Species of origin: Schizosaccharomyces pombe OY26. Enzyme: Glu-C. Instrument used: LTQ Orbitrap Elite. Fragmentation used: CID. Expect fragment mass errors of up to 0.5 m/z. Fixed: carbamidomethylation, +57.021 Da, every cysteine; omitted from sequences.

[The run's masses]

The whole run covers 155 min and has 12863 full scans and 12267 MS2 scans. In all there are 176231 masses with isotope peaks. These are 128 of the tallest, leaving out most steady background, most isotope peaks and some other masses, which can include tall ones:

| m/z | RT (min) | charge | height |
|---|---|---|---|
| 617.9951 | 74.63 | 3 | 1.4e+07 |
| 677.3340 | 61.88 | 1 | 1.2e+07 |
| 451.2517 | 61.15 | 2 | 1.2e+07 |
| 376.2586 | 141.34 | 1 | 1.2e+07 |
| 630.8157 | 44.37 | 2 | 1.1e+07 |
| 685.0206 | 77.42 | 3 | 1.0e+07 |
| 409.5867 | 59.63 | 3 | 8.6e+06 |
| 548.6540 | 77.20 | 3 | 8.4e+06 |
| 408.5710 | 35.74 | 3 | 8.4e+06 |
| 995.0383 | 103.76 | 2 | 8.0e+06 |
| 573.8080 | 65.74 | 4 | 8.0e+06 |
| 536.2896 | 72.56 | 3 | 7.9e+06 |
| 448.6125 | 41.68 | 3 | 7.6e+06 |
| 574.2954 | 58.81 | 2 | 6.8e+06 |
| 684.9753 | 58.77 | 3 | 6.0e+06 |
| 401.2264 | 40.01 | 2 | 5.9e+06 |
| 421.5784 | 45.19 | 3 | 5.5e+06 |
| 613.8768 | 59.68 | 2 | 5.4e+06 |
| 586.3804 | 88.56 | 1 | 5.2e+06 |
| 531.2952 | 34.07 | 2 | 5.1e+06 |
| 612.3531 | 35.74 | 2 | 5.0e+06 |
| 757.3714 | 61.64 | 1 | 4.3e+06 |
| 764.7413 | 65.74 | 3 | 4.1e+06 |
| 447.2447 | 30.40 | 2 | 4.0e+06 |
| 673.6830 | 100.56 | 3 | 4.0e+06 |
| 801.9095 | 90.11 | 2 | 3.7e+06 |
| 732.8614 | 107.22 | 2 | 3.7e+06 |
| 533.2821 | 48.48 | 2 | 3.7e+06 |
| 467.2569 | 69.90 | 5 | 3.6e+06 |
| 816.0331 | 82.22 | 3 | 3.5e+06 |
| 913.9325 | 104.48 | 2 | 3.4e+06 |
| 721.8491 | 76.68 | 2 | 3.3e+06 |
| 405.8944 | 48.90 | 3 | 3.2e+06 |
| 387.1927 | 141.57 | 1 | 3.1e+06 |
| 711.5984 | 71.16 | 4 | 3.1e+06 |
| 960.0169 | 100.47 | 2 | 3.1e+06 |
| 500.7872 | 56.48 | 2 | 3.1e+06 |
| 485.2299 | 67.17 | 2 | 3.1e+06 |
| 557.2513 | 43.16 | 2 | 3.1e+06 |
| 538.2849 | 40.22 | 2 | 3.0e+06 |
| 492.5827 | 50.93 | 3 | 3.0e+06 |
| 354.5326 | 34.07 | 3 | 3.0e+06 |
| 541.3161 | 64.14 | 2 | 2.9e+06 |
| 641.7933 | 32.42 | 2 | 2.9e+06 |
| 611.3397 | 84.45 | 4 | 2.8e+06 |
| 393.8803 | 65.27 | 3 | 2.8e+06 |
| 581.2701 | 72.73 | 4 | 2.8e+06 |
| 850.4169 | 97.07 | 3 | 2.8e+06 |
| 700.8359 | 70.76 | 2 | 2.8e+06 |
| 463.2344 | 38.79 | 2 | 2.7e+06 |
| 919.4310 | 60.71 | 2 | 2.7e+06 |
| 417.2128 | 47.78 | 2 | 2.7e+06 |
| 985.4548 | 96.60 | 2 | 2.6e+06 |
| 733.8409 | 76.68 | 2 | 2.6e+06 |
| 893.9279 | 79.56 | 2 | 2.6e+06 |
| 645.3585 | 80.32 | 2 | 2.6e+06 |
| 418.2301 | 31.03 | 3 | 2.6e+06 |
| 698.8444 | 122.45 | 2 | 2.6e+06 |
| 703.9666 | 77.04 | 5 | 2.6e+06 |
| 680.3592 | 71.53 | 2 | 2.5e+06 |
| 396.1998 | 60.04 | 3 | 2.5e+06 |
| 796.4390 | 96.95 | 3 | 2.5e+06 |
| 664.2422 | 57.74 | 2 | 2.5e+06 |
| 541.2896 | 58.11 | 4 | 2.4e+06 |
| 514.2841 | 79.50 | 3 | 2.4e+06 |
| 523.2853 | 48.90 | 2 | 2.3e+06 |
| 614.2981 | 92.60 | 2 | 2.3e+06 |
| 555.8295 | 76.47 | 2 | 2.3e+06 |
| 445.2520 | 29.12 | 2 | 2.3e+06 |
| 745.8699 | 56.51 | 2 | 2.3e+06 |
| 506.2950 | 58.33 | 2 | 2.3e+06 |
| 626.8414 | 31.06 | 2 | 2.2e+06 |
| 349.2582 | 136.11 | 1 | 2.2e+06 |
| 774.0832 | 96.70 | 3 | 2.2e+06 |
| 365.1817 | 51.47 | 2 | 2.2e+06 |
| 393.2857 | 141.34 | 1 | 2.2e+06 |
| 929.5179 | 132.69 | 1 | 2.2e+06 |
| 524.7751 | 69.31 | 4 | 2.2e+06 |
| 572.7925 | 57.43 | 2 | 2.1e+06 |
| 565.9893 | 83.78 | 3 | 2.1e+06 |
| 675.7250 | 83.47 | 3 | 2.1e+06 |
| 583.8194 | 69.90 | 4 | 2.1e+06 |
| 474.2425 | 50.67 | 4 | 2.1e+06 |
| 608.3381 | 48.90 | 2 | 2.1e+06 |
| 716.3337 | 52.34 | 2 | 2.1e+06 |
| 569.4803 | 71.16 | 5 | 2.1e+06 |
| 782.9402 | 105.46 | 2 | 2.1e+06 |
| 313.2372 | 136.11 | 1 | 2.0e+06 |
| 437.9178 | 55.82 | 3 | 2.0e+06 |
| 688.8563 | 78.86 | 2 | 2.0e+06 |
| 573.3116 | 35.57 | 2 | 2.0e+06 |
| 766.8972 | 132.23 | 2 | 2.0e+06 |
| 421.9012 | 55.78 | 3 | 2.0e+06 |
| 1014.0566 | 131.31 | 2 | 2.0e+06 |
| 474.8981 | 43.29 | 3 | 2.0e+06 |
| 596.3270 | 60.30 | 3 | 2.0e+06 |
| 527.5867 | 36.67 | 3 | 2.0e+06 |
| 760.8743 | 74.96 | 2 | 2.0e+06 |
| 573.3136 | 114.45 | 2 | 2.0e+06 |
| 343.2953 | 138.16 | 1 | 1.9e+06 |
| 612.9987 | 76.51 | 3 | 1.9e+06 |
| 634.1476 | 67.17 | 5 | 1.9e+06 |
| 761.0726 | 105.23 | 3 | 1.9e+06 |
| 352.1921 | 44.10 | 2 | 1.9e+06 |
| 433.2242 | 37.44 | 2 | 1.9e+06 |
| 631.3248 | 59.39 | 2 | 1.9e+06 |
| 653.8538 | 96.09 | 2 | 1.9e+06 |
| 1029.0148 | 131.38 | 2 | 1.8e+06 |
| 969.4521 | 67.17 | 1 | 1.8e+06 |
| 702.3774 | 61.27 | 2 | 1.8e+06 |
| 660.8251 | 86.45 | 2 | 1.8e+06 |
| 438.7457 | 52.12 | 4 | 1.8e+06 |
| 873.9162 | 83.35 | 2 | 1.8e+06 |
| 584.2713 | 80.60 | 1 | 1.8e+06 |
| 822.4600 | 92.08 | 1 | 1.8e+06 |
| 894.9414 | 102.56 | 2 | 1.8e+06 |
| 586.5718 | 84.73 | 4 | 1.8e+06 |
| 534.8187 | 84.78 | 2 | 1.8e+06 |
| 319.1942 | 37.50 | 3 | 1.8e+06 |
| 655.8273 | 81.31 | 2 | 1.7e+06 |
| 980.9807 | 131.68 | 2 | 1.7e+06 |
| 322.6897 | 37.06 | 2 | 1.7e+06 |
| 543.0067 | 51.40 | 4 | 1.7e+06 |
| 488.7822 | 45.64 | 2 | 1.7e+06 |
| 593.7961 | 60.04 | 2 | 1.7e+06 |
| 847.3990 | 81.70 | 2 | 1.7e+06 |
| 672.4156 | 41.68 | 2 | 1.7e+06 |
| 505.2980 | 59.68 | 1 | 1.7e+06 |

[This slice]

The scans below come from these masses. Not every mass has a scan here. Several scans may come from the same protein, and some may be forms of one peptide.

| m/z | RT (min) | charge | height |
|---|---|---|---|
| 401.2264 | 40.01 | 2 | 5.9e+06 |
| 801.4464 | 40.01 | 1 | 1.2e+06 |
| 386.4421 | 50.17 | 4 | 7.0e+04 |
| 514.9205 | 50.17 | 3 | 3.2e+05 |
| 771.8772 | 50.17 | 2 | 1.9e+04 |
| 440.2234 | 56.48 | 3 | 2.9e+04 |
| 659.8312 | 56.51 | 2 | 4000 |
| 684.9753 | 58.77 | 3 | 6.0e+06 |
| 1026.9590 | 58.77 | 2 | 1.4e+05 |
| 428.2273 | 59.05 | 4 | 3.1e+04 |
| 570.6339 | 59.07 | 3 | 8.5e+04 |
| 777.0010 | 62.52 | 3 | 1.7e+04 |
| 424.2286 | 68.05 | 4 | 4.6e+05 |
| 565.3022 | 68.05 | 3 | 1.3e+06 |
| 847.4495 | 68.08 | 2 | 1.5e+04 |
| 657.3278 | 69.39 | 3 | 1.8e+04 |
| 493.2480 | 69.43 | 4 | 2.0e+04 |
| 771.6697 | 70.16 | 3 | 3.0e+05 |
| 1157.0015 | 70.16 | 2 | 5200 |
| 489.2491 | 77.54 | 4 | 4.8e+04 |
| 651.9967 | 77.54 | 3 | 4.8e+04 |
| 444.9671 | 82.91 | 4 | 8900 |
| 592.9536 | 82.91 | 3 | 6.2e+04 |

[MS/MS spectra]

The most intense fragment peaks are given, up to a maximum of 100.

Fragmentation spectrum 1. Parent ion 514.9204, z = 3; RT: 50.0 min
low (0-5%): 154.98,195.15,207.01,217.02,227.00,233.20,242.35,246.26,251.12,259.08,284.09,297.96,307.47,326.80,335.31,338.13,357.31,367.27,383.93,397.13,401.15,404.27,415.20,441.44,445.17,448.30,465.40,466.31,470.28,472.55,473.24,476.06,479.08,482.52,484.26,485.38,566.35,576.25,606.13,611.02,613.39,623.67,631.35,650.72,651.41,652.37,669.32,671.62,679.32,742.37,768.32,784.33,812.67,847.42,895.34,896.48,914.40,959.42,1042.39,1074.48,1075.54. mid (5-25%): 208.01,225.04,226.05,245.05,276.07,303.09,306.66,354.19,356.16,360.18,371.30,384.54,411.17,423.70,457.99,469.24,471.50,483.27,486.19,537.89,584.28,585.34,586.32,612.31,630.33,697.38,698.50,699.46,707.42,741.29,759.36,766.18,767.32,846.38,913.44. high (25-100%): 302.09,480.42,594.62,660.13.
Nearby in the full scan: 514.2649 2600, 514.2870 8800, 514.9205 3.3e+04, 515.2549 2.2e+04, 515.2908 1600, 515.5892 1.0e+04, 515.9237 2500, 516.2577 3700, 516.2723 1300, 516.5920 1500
Ion assignments: {"y2": 276.07, "y3": 404.27, "y5": 630.33, "y6": 759.36, "y7": 846.38, "y7²⁺": 423.70, "y8": 959.42, "y8²⁺": 480.42, "y9": 1074.48, "y9²⁺": 537.89, "y10²⁺": 594.62, "y11²⁺": 660.13, "y12³⁺": 486.19, "b2": 225.04, "b3": 356.16, "b4": 469.24, "b5": 584.28, "b6": 697.38, "b7": 784.33, "b8": 913.44, "b9": 1042.39, "y4-H2O": 483.27, "y5-H2O": 612.31, "y6-H2O²⁺": 371.30, "b2-H2O": 207.01, "b3-H2O": 338.13, "b3 13C": 357.31, "b5 13C": 585.34, "y5 13C": 631.35, "y7 13C": 847.42, "b8 13C": 914.40, "y9 13C": 1075.54}
Top candidate: SHMLDLSEEPKKE (confidence 99%)

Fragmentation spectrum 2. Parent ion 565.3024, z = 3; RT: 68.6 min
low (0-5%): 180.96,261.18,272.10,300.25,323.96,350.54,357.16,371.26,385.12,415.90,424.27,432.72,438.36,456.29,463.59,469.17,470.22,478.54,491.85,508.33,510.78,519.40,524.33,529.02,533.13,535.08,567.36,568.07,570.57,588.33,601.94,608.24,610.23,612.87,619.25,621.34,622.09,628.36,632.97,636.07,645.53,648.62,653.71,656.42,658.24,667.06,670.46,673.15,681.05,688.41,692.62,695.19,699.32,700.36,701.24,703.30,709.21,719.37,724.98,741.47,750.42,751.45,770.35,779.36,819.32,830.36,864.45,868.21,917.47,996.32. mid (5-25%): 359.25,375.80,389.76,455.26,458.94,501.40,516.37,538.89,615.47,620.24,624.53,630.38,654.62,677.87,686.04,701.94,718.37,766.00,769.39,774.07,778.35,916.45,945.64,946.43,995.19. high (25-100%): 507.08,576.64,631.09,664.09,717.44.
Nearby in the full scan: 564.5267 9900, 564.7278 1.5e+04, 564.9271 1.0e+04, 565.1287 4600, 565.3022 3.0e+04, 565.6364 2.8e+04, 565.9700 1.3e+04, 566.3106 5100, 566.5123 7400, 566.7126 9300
Ion assignments: {"y2": 261.18, "y5": 688.41, "y7": 916.45, "y7²⁺": 458.94, "y11²⁺": 686.04, "b6": 778.35, "b6²⁺": 389.76, "b10²⁺": 624.53, "b11²⁺": 717.44, "b12²⁺": 774.07, "b12³⁺": 516.37, "b10-H2O²⁺": 615.47, "b6 13C": 779.36, "y7 13C": 917.47}
Top candidate: YCKRAVPMKIWIE (confidence 99%)

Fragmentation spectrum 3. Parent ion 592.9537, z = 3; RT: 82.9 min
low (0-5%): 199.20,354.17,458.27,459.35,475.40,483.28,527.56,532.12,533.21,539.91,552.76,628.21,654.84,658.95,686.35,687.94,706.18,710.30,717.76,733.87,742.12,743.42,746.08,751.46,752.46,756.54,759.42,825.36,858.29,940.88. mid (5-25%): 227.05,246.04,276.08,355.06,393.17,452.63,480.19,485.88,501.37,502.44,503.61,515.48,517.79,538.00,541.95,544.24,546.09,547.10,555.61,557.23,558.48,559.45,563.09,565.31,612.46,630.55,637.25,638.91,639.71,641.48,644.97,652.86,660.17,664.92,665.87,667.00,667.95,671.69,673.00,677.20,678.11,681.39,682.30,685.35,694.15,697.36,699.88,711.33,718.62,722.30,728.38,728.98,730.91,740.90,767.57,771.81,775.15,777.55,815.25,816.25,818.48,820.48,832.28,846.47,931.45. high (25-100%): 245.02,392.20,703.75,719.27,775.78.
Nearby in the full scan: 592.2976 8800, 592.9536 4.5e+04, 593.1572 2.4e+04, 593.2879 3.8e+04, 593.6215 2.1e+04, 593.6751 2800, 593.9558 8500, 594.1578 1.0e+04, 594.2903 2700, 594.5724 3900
Against scan 1, the neutral mass is about 234.10 Da heavier. Recurring here: that scan's y2, y6, y7 and y11²⁺. Moved by the same mass: scan 1's b2 to 459.35 (b4 here), b5 to 818.48 (b7 here), b6 to 931.45 (b8 here).
Ion assignments: {"y2": 276.08, "y4": 501.37, "y6": 759.42, "y7": 846.47, "y11²⁺": 660.17, "b4": 459.35, "b7": 818.48, "b8": 931.45, "b11²⁺": 638.91, "y12-H2O²⁺": 719.27, "b10-H2O²⁺": 565.31, "y8²⁺ or y12-H2O³⁺": 480.19, "y14³⁺ or b14³⁺": 544.24, "y4 13C": 502.44}
Top candidate: FSSHMLDLSEEPKKE (confidence 99%)

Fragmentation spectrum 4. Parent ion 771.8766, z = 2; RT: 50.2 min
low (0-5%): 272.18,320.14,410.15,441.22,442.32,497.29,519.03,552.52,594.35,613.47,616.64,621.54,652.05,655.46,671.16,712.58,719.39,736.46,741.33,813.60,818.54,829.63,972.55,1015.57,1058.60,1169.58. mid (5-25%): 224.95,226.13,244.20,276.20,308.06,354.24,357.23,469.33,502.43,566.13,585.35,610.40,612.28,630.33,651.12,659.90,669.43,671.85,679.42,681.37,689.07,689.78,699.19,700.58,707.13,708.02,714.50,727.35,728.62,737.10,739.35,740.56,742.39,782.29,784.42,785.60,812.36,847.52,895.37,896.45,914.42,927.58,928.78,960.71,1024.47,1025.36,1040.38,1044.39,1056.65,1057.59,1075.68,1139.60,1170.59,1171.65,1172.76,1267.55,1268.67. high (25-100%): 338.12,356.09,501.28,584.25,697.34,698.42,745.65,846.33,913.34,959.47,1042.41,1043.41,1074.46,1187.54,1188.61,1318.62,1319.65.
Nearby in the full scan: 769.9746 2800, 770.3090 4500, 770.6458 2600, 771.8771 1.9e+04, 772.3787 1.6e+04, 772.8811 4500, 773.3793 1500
Same neutral mass as scan 1, in a different charge state and at about the same time. The peaks in common include scan 1's b9, y2, y5, y7, y8, y9, y10²⁺ and y11²⁺.
Ion assignments: {"y2": 276.20, "y4": 501.28, "y5": 630.33, "y7": 846.33, "y8": 959.47, "y9": 1074.46, "y10": 1187.54, "y10²⁺": 594.35, "y11": 1318.62, "y11²⁺": 659.90, "y12²⁺": 728.62, "b2": 224.95, "b3": 356.09, "b5": 584.25, "b6": 697.34, "b7": 784.42, "b8": 913.34, "b9": 1042.41, "b10": 1139.60, "b11": 1267.55, "y5-H2O": 612.28, "y6-NH3": 742.39, "y10-H2O": 1169.58, "y10-NH3": 1170.59, "b3-H2O": 338.12, "b5-H2O": 566.13, "b8-H2O": 895.37, "b9-H2O": 1024.47, "a4": 441.22, "b3 13C": 357.23, "y4 13C": 502.43, "b5 13C": 585.35, "y5-H2O 13C": 613.47, "b6 13C": 698.42, "b7 13C": 785.60, "y7 13C": 847.52, "b8-H2O 13C": 896.45, "b8 13C": 914.42, "b9-H2O 13C": 1025.36, "b9 13C": 1043.41, "y10 13C": 1188.61, "b11 13C": 1268.67, "y11 13C": 1319.65}
Top candidate: SHMLDLSEEPKKE (confidence 99%)

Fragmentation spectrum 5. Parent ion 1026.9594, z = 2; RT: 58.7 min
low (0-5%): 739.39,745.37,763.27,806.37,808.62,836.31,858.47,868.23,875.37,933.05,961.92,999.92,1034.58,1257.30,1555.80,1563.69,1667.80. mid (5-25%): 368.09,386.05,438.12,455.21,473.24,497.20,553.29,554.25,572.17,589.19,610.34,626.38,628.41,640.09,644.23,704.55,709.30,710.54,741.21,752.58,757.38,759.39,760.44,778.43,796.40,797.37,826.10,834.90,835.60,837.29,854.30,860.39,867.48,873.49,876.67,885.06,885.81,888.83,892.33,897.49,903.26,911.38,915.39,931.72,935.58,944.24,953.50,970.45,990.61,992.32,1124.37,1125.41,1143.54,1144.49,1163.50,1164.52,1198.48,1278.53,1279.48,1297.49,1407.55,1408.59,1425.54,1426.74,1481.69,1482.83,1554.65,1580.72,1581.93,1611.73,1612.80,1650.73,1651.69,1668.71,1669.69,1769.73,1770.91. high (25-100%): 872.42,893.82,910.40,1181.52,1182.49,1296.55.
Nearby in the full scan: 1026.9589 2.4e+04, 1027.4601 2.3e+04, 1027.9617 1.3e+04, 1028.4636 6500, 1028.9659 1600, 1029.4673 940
Ion assignments: {"y3": 386.05, "y4": 473.24, "y5": 572.17, "y6": 709.30, "y7": 796.40, "y8": 910.40, "y10": 1124.37, "y11": 1181.52, "y12": 1296.55, "y13": 1425.54, "y14": 1554.65, "y15": 1611.73, "y15²⁺": 806.37, "y16": 1668.71, "y17": 1769.73, "y19²⁺": 970.45, "b7": 628.41, "b8": 757.38, "b9": 872.42, "b12": 1143.54, "b15": 1481.69, "b16": 1580.72, "b17": 1667.80, "b19²⁺": 953.50, "y4-H2O": 455.21, "y8-H2O": 892.33, "y11-H2O": 1163.50, "y12-H2O": 1278.53, "y12-NH3": 1279.48, "y13-H2O": 1407.55, "b7-H2O": 610.34, "b8-H2O": 739.39, "b9-H2O": 854.30, "b16-NH3": 1563.69, "y7 13C": 797.37, "b9 13C": 873.49, "b12 13C": 1144.49, "y11 13C": 1182.49, "y12 13C": 1297.49, "b15 13C": 1482.83, "y14 13C": 1555.80, "y15 13C": 1612.80, "y16 13C": 1669.69, "y17 13C": 1770.91}
Top candidate: IGITGGEEDGVDNSHVSHTE (confidence 99%)

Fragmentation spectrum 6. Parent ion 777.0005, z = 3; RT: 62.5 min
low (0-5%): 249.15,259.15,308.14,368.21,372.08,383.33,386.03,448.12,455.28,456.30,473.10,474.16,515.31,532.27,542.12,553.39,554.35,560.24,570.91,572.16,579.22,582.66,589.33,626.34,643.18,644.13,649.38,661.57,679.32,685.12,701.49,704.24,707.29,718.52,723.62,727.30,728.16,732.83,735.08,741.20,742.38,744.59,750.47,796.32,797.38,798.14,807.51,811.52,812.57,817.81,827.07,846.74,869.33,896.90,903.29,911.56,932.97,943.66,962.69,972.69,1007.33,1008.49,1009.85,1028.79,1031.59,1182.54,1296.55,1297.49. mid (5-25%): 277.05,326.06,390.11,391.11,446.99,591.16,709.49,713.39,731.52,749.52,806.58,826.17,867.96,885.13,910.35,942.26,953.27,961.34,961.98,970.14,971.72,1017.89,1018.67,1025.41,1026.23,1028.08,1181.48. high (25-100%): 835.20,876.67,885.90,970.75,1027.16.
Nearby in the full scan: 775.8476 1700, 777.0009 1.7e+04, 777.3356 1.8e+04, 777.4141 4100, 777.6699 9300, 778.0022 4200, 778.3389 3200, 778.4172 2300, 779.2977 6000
Compared with scan 5, this peptide measures about 276.08 Da heavier. The peaks in common include scan 5's y4, y5, y7, y8, y11, y12, y15²⁺ and y19²⁺.
Ion assignments: {"y4": 473.10, "y5": 572.16, "y7": 796.32, "y8": 910.35, "y9": 1025.41, "y11": 1181.48, "y12": 1296.55, "y13²⁺": 713.39, "y15²⁺": 806.58, "y16²⁺": 835.20, "y17²⁺": 885.13, "y18²⁺": 942.26, "y19²⁺": 970.75, "y20²⁺": 1027.16, "b2": 277.05, "b3": 390.11, "b5": 560.24, "y9-H2O": 1007.33, "b3-H2O": 372.08, "y16-H2O²⁺ or y16-NH3²⁺": 826.17, "y17-H2O²⁺ or y17-NH3²⁺": 876.67, "b3 13C": 391.11, "y9 13C": 1026.23, "y11 13C": 1182.54}
Top candidate: M(+15.99)EIGITGGEEDGVDNSHVSHTE (confidence 99%)

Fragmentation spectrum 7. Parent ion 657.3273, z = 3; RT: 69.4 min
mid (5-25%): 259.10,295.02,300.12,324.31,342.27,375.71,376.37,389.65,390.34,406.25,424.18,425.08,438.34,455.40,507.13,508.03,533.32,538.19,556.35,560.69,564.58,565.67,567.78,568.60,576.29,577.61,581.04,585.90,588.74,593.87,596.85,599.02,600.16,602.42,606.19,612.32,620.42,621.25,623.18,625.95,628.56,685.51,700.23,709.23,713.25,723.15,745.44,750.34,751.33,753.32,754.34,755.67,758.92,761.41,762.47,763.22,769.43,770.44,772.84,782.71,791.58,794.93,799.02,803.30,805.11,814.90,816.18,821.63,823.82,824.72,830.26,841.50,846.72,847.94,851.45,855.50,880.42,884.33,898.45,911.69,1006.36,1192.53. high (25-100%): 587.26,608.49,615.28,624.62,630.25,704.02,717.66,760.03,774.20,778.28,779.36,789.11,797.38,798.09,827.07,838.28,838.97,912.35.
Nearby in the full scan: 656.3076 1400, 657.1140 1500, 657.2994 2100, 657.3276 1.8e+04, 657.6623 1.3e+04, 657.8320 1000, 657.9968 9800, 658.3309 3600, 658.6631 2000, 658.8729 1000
Compared with scan 2, this peptide measures about 276.07 Da heavier. Recurring here: that scan's b6, b6²⁺, b10²⁺, b11²⁺ and b12²⁺. Moved by the same mass, divided by the ion's charge: scan 2's y7 to 1192.53 (y9 here), y7²⁺ to 596.85 (y9²⁺ here), y11²⁺ to 823.82 (y13²⁺ here).
Ion assignments: {"y2": 295.02, "y5": 723.15, "y9": 1192.53, "y9²⁺": 596.85, "y12²⁺": 760.03, "y13²⁺": 823.82, "b6": 778.28, "b6²⁺": 389.65, "b7²⁺": 438.34, "b8": 1006.36, "b9²⁺": 567.78, "b10²⁺": 624.62, "b11²⁺": 717.66, "b12²⁺": 774.20, "b13²⁺": 838.28, "b14²⁺": 912.35, "b6-NH3": 761.41, "b14³⁺ or b4": 608.49, "b6 13C": 779.36}
Top candidate: YCKRAVPMKIWIEM(+15.99)E (confidence 99%)

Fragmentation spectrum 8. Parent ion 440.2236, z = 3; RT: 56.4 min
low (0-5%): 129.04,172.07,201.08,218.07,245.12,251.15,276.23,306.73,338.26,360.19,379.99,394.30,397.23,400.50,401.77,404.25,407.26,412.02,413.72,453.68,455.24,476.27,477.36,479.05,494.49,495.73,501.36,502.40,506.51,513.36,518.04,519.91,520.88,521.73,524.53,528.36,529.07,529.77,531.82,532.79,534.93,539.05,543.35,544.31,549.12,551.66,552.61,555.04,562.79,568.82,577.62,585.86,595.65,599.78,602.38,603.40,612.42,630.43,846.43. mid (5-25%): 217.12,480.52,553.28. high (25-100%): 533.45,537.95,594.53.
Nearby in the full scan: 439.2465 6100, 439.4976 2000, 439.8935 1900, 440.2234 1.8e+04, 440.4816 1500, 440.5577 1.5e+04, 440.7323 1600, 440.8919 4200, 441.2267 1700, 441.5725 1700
Against scan 4, the neutral mass is about 224.09 Da lighter. Shared peaks include that scan's y4 and y10²⁺. Moved by the same mass: scan 4's b5 to 360.19 (b3 here).
Ion assignments: {"y4": 501.36, "y8²⁺": 480.52, "y9²⁺": 537.95, "y10²⁺": 594.53, "b2": 245.12, "b3": 360.19, "y5-H2O²⁺": 306.73, "b9-H2O²⁺": 513.36, "a2": 217.12, "y4 13C": 502.40}
Top candidate: MLDLSEEPKKE (confidence 99%)

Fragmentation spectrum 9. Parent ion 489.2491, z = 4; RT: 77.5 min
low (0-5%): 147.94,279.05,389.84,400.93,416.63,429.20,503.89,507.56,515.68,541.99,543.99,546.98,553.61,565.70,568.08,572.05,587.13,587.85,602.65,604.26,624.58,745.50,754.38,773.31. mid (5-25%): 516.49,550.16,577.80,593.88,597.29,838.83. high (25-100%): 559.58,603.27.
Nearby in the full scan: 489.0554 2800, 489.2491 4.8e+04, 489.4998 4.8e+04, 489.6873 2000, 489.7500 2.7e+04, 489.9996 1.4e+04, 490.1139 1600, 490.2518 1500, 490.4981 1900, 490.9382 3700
Relative to scan 7, this peptide measures about 15.99 Da lighter. Shared peaks include scan 7's b6²⁺ and b9²⁺. Shifted by that mass: that scan's y2 to 279.05.
Ion assignments: {"y1": 147.94, "y2": 279.05, "b6²⁺": 389.84, "b9²⁺": 568.08, "b12³⁺": 516.49, "b13²⁺": 838.83, "b13³⁺": 559.58, "b14³⁺": 603.27}
Top candidate: YCKRAVPMKIWIEME (confidence 99%)

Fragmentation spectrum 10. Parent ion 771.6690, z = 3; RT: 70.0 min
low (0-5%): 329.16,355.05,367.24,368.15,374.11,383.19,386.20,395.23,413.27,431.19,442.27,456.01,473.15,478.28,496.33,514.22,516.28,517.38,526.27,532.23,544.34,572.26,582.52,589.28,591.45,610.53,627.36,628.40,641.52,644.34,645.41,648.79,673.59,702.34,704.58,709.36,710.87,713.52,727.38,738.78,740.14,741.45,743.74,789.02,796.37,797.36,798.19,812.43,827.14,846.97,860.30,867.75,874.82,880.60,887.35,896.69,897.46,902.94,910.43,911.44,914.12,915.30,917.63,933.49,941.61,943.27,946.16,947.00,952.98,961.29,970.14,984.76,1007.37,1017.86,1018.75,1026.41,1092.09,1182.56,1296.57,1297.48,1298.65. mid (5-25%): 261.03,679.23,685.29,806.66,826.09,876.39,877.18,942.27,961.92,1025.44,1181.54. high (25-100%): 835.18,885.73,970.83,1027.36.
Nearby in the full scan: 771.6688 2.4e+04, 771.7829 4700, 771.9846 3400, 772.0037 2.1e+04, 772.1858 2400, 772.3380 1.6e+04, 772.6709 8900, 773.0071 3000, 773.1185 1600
Compared with scan 6, the neutral mass is about 15.99 Da lighter. Shared peaks include scan 6's y9, y11, y13²⁺, y15²⁺, y16²⁺, y18²⁺, y19²⁺ and y20²⁺. Shifted by that mass: scan 6's b2 to 261.03, b3 to 374.11, b5 to 544.34.
Ion assignments: {"y4": 473.15, "y5": 572.26, "y6": 709.36, "y8": 910.43, "y9": 1025.44, "y11": 1181.54, "y11²⁺": 591.45, "y13²⁺": 713.52, "y15²⁺": 806.66, "y16²⁺": 835.18, "y17²⁺": 885.73, "y18²⁺": 942.27, "y19²⁺": 970.83, "y20²⁺": 1027.36, "b2": 261.03, "b3": 374.11, "b4": 431.19, "b5": 544.34, "b6": 645.41, "y17-H2O²⁺": 876.39, "y17-NH3²⁺": 877.18, "a5": 516.28, "y20³⁺ or b7-NH3": 685.29, "y8 13C": 911.44, "y9 13C": 1026.41, "y11 13C": 1182.56}
Top candidate: MEIGITGGEEDGVDNSHVSHTE (confidence 99%)

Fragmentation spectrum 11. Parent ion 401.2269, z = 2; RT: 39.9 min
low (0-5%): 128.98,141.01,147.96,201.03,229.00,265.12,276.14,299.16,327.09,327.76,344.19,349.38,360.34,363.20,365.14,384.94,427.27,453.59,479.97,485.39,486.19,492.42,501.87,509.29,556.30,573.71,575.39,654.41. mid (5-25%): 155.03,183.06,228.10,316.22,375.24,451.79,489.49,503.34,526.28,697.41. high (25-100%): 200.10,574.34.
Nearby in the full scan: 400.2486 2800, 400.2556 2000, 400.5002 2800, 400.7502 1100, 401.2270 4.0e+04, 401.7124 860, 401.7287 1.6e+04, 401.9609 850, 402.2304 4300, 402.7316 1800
Ion assignments: {"y1": 147.96, "y2": 276.14, "y3": 375.24, "y4": 503.34, "y5": 574.34, "y6²⁺": 344.19, "b2": 228.10, "b3": 299.16, "b4": 427.27, "b5": 526.28, "b6": 654.41, "y4-NH3": 486.19, "b5-NH3": 509.29, "a2": 200.10, "y5 13C": 575.39}
Top candidate: NIAQVKE (confidence 99%)

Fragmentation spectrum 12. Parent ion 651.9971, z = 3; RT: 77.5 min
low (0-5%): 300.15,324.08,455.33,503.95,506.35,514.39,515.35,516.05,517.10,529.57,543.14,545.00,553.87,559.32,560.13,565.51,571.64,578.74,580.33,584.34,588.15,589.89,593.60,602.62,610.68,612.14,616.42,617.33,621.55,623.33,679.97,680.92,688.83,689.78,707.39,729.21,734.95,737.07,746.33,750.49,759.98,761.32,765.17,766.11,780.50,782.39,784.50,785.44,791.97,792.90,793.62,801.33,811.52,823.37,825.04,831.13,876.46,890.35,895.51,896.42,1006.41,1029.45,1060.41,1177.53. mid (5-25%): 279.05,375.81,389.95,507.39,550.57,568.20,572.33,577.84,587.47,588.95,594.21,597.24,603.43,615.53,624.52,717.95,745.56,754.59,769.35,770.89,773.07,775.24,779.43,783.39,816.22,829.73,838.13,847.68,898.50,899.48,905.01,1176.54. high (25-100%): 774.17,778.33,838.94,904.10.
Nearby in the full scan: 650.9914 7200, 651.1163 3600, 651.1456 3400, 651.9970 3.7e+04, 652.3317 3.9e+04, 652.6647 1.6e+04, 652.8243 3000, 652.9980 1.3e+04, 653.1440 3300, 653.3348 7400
The same neutral mass as scan 9, at another charge and at about the same time. Shared peaks include that scan's b6²⁺, b13²⁺ and y2.
Ion assignments: {"y2": 279.05, "y5": 707.39, "y9": 1176.54, "b2": 324.08, "b6": 778.33, "b6²⁺": 389.95, "b8": 1006.41, "b10²⁺": 624.52, "b12²⁺": 774.17, "b13²⁺": 838.94, "b14²⁺": 904.10, "b10-H2O²⁺": 615.53, "b13-H2O²⁺": 829.73, "b6 13C": 779.43, "y9 13C": 1177.53}
Top candidate: YCKRAVPMKIWIEME (confidence 98%)

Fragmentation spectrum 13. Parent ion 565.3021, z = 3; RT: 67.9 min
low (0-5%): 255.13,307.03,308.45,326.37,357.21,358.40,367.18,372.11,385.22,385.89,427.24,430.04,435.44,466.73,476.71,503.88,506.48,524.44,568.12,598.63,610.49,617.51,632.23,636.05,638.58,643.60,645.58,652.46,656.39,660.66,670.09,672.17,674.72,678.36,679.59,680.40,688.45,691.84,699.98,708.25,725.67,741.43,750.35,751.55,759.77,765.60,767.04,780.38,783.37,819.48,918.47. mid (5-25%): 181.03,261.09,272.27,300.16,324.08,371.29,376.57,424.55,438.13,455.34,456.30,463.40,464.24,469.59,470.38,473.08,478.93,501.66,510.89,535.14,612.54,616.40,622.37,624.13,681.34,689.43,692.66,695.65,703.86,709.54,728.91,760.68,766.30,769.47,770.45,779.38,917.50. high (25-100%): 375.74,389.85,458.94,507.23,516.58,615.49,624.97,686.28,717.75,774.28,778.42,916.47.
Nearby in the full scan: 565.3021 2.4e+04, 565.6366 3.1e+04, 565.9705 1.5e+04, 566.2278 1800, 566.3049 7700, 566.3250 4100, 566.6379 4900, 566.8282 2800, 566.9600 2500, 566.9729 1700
Same precursor as scan 2. The peaks in common include scan 2's b11²⁺, b12²⁺, b12³⁺, y2, y5, y7, y7²⁺ and y11²⁺.
Ion assignments: {"y2": 261.09, "y5": 688.45, "y6": 819.48, "y7": 916.47, "y7²⁺": 458.94, "y11²⁺": 686.28, "b2": 324.08, "b6": 778.42, "b6²⁺": 389.85, "b7²⁺": 438.13, "b11²⁺": 717.75, "b11³⁺": 478.93, "b12²⁺": 774.28, "b12³⁺": 516.58, "b10-H2O²⁺": 615.49, "b6 13C": 779.38, "y7 13C": 917.50}
Top candidate: YCKRAVPMKIWIE (confidence 99%)

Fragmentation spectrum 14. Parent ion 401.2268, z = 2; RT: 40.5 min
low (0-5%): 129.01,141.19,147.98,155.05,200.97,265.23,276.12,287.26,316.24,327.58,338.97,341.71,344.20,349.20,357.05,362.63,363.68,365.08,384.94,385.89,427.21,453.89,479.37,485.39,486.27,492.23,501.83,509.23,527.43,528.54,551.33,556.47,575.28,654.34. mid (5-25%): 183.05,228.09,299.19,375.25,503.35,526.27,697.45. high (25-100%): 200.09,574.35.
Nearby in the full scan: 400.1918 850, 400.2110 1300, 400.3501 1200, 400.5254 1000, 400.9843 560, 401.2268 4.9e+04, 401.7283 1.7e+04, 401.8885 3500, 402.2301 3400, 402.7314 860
Same precursor as scan 11. Shared peaks include that scan's b5, b6, y1, y2, y3, y4, y5 and y6²⁺.
Ion assignments: {"y1": 147.98, "y2": 276.12, "y3": 375.25, "y4": 503.35, "y5": 574.35, "y6²⁺": 344.20, "b2": 228.09, "b3": 299.19, "b4": 427.21, "b5": 526.27, "b6": 654.34, "b5-NH3": 509.23, "a2": 200.09, "b5 13C": 527.43, "y5 13C": 575.28}
Top candidate: NIAQVKE (confidence 99%)

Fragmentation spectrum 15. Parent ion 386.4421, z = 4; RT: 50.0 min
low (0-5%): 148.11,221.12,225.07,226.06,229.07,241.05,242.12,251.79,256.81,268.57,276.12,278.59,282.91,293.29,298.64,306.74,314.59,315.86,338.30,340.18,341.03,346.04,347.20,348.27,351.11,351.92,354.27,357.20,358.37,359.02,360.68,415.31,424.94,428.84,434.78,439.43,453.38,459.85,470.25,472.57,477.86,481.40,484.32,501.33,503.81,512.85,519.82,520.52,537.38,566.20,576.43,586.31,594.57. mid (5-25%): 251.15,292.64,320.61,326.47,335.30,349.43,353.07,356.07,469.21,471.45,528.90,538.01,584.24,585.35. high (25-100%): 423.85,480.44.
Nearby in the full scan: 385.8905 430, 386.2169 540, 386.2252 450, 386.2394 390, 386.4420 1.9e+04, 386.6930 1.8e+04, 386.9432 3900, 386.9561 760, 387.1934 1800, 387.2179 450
The same neutral mass as scan 1, at another charge and at about the same time. Shared peaks include scan 1's b2, b3, b4, b5, y7²⁺, y8²⁺ and y9²⁺.
Ion assignments: {"y4": 501.33, "y4²⁺": 251.15, "y7²⁺": 423.85, "y8²⁺": 480.44, "y8³⁺": 320.61, "y9²⁺": 538.01, "b2": 225.07, "b3": 356.07, "b4": 469.21, "b5": 584.24, "b5²⁺": 292.64, "b6²⁺": 349.43, "y8-H2O²⁺": 471.45, "y9-H2O²⁺": 528.90, "b3 13C": 357.20, "b4 13C": 470.25, "b5 13C": 585.35}
Top candidate: SHMLDLSEEPKKE (confidence 99%)

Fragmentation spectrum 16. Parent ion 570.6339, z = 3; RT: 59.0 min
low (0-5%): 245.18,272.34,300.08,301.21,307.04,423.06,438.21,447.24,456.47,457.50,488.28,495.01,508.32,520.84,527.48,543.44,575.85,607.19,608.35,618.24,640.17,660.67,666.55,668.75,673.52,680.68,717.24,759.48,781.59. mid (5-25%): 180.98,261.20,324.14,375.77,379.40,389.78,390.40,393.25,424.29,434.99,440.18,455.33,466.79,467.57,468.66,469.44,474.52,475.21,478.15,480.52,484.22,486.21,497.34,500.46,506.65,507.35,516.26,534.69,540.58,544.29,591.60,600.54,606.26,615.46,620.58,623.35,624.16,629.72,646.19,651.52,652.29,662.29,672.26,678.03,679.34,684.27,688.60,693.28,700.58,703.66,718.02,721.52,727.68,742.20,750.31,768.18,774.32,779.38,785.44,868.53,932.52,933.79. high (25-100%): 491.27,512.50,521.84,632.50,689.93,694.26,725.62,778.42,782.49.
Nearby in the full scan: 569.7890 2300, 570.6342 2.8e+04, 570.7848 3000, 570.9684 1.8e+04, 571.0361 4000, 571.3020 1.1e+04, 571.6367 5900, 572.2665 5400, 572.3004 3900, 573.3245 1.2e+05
Compared with scan 2, this peptide measures about 15.99 Da heavier. The peaks in common include that scan's b6, b6²⁺, y2 and y5. Moved by the same mass, divided by the ion's charge: scan 2's b10²⁺ to 632.50, b11²⁺ to 725.62, b12³⁺ to 521.84, y7 to 932.52, y7²⁺ to 466.79.
Ion assignments: {"y2": 261.20, "y3": 447.24, "y5": 688.60, "y7": 932.52, "y7²⁺": 466.79, "y11²⁺": 694.26, "y12²⁺": 774.32, "b2": 324.14, "b4": 608.35, "b5": 679.34, "b6": 778.42, "b6²⁺": 389.78, "b10²⁺": 632.50, "b11²⁺": 725.62, "b12³⁺": 521.84, "b5-NH3": 662.29, "b10-H2O²⁺": 623.35, "b6 13C": 779.38}
Top candidate: YCKRAVPM(+15.99)KIWIE (confidence 99%)

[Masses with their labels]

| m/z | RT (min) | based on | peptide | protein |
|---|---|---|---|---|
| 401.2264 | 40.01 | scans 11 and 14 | NIAQVKE | fba1 |
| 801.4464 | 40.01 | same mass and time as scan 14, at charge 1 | NIAQVKE | fba1 |
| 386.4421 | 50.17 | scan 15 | SHMLDLSEEPKKE | fba1 |
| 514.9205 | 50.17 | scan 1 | SHMLDLSEEPKKE | fba1 |
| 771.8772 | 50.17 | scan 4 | SHMLDLSEEPKKE | fba1 |
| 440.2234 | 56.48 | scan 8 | MLDLSEEPKKE | fba1 |
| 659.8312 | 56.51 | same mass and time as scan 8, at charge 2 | MLDLSEEPKKE | fba1 |
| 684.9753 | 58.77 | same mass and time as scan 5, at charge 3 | IGITGGEEDGVDNSHVSHTE | fba1 |
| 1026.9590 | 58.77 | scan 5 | IGITGGEEDGVDNSHVSHTE | fba1 |
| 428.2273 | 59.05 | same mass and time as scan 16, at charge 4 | YCKRAVPM(+15.99)KIWIE | fba1 |
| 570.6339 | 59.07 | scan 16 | YCKRAVPM(+15.99)KIWIE | fba1 |
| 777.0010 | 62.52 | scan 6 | M(+15.99)EIGITGGEEDGVDNSHVSHTE | fba1 |
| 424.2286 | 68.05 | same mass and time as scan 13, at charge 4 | YCKRAVPMKIWIE | fba1 |
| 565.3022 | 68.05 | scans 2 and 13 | YCKRAVPMKIWIE | fba1 |
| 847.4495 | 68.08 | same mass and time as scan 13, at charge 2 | YCKRAVPMKIWIE | fba1 |
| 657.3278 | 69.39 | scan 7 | YCKRAVPMKIWIEM(+15.99)E | fba1 |
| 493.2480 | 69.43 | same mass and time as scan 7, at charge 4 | YCKRAVPMKIWIEM(+15.99)E | fba1 |
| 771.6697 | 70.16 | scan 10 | MEIGITGGEEDGVDNSHVSHTE | fba1 |
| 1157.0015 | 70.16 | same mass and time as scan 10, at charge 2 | MEIGITGGEEDGVDNSHVSHTE | fba1 |
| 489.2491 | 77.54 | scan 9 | YCKRAVPMKIWIEME | fba1 |
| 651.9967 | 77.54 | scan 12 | YCKRAVPMKIWIEME | fba1 |
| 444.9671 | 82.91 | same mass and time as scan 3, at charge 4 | FSSHMLDLSEEPKKE | fba1 |
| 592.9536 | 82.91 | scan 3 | FSSHMLDLSEEPKKE | fba1 |

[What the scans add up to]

- Scans 1, 2, 3, 4, 5, 6, 7, 8, 9, 10, 11, 12, 13, 14, 15 and 16: 8 peptides of Fructose-bisphosphate aldolase (fba1, P36580). These scans cover residues 137-193 of its 358 residues.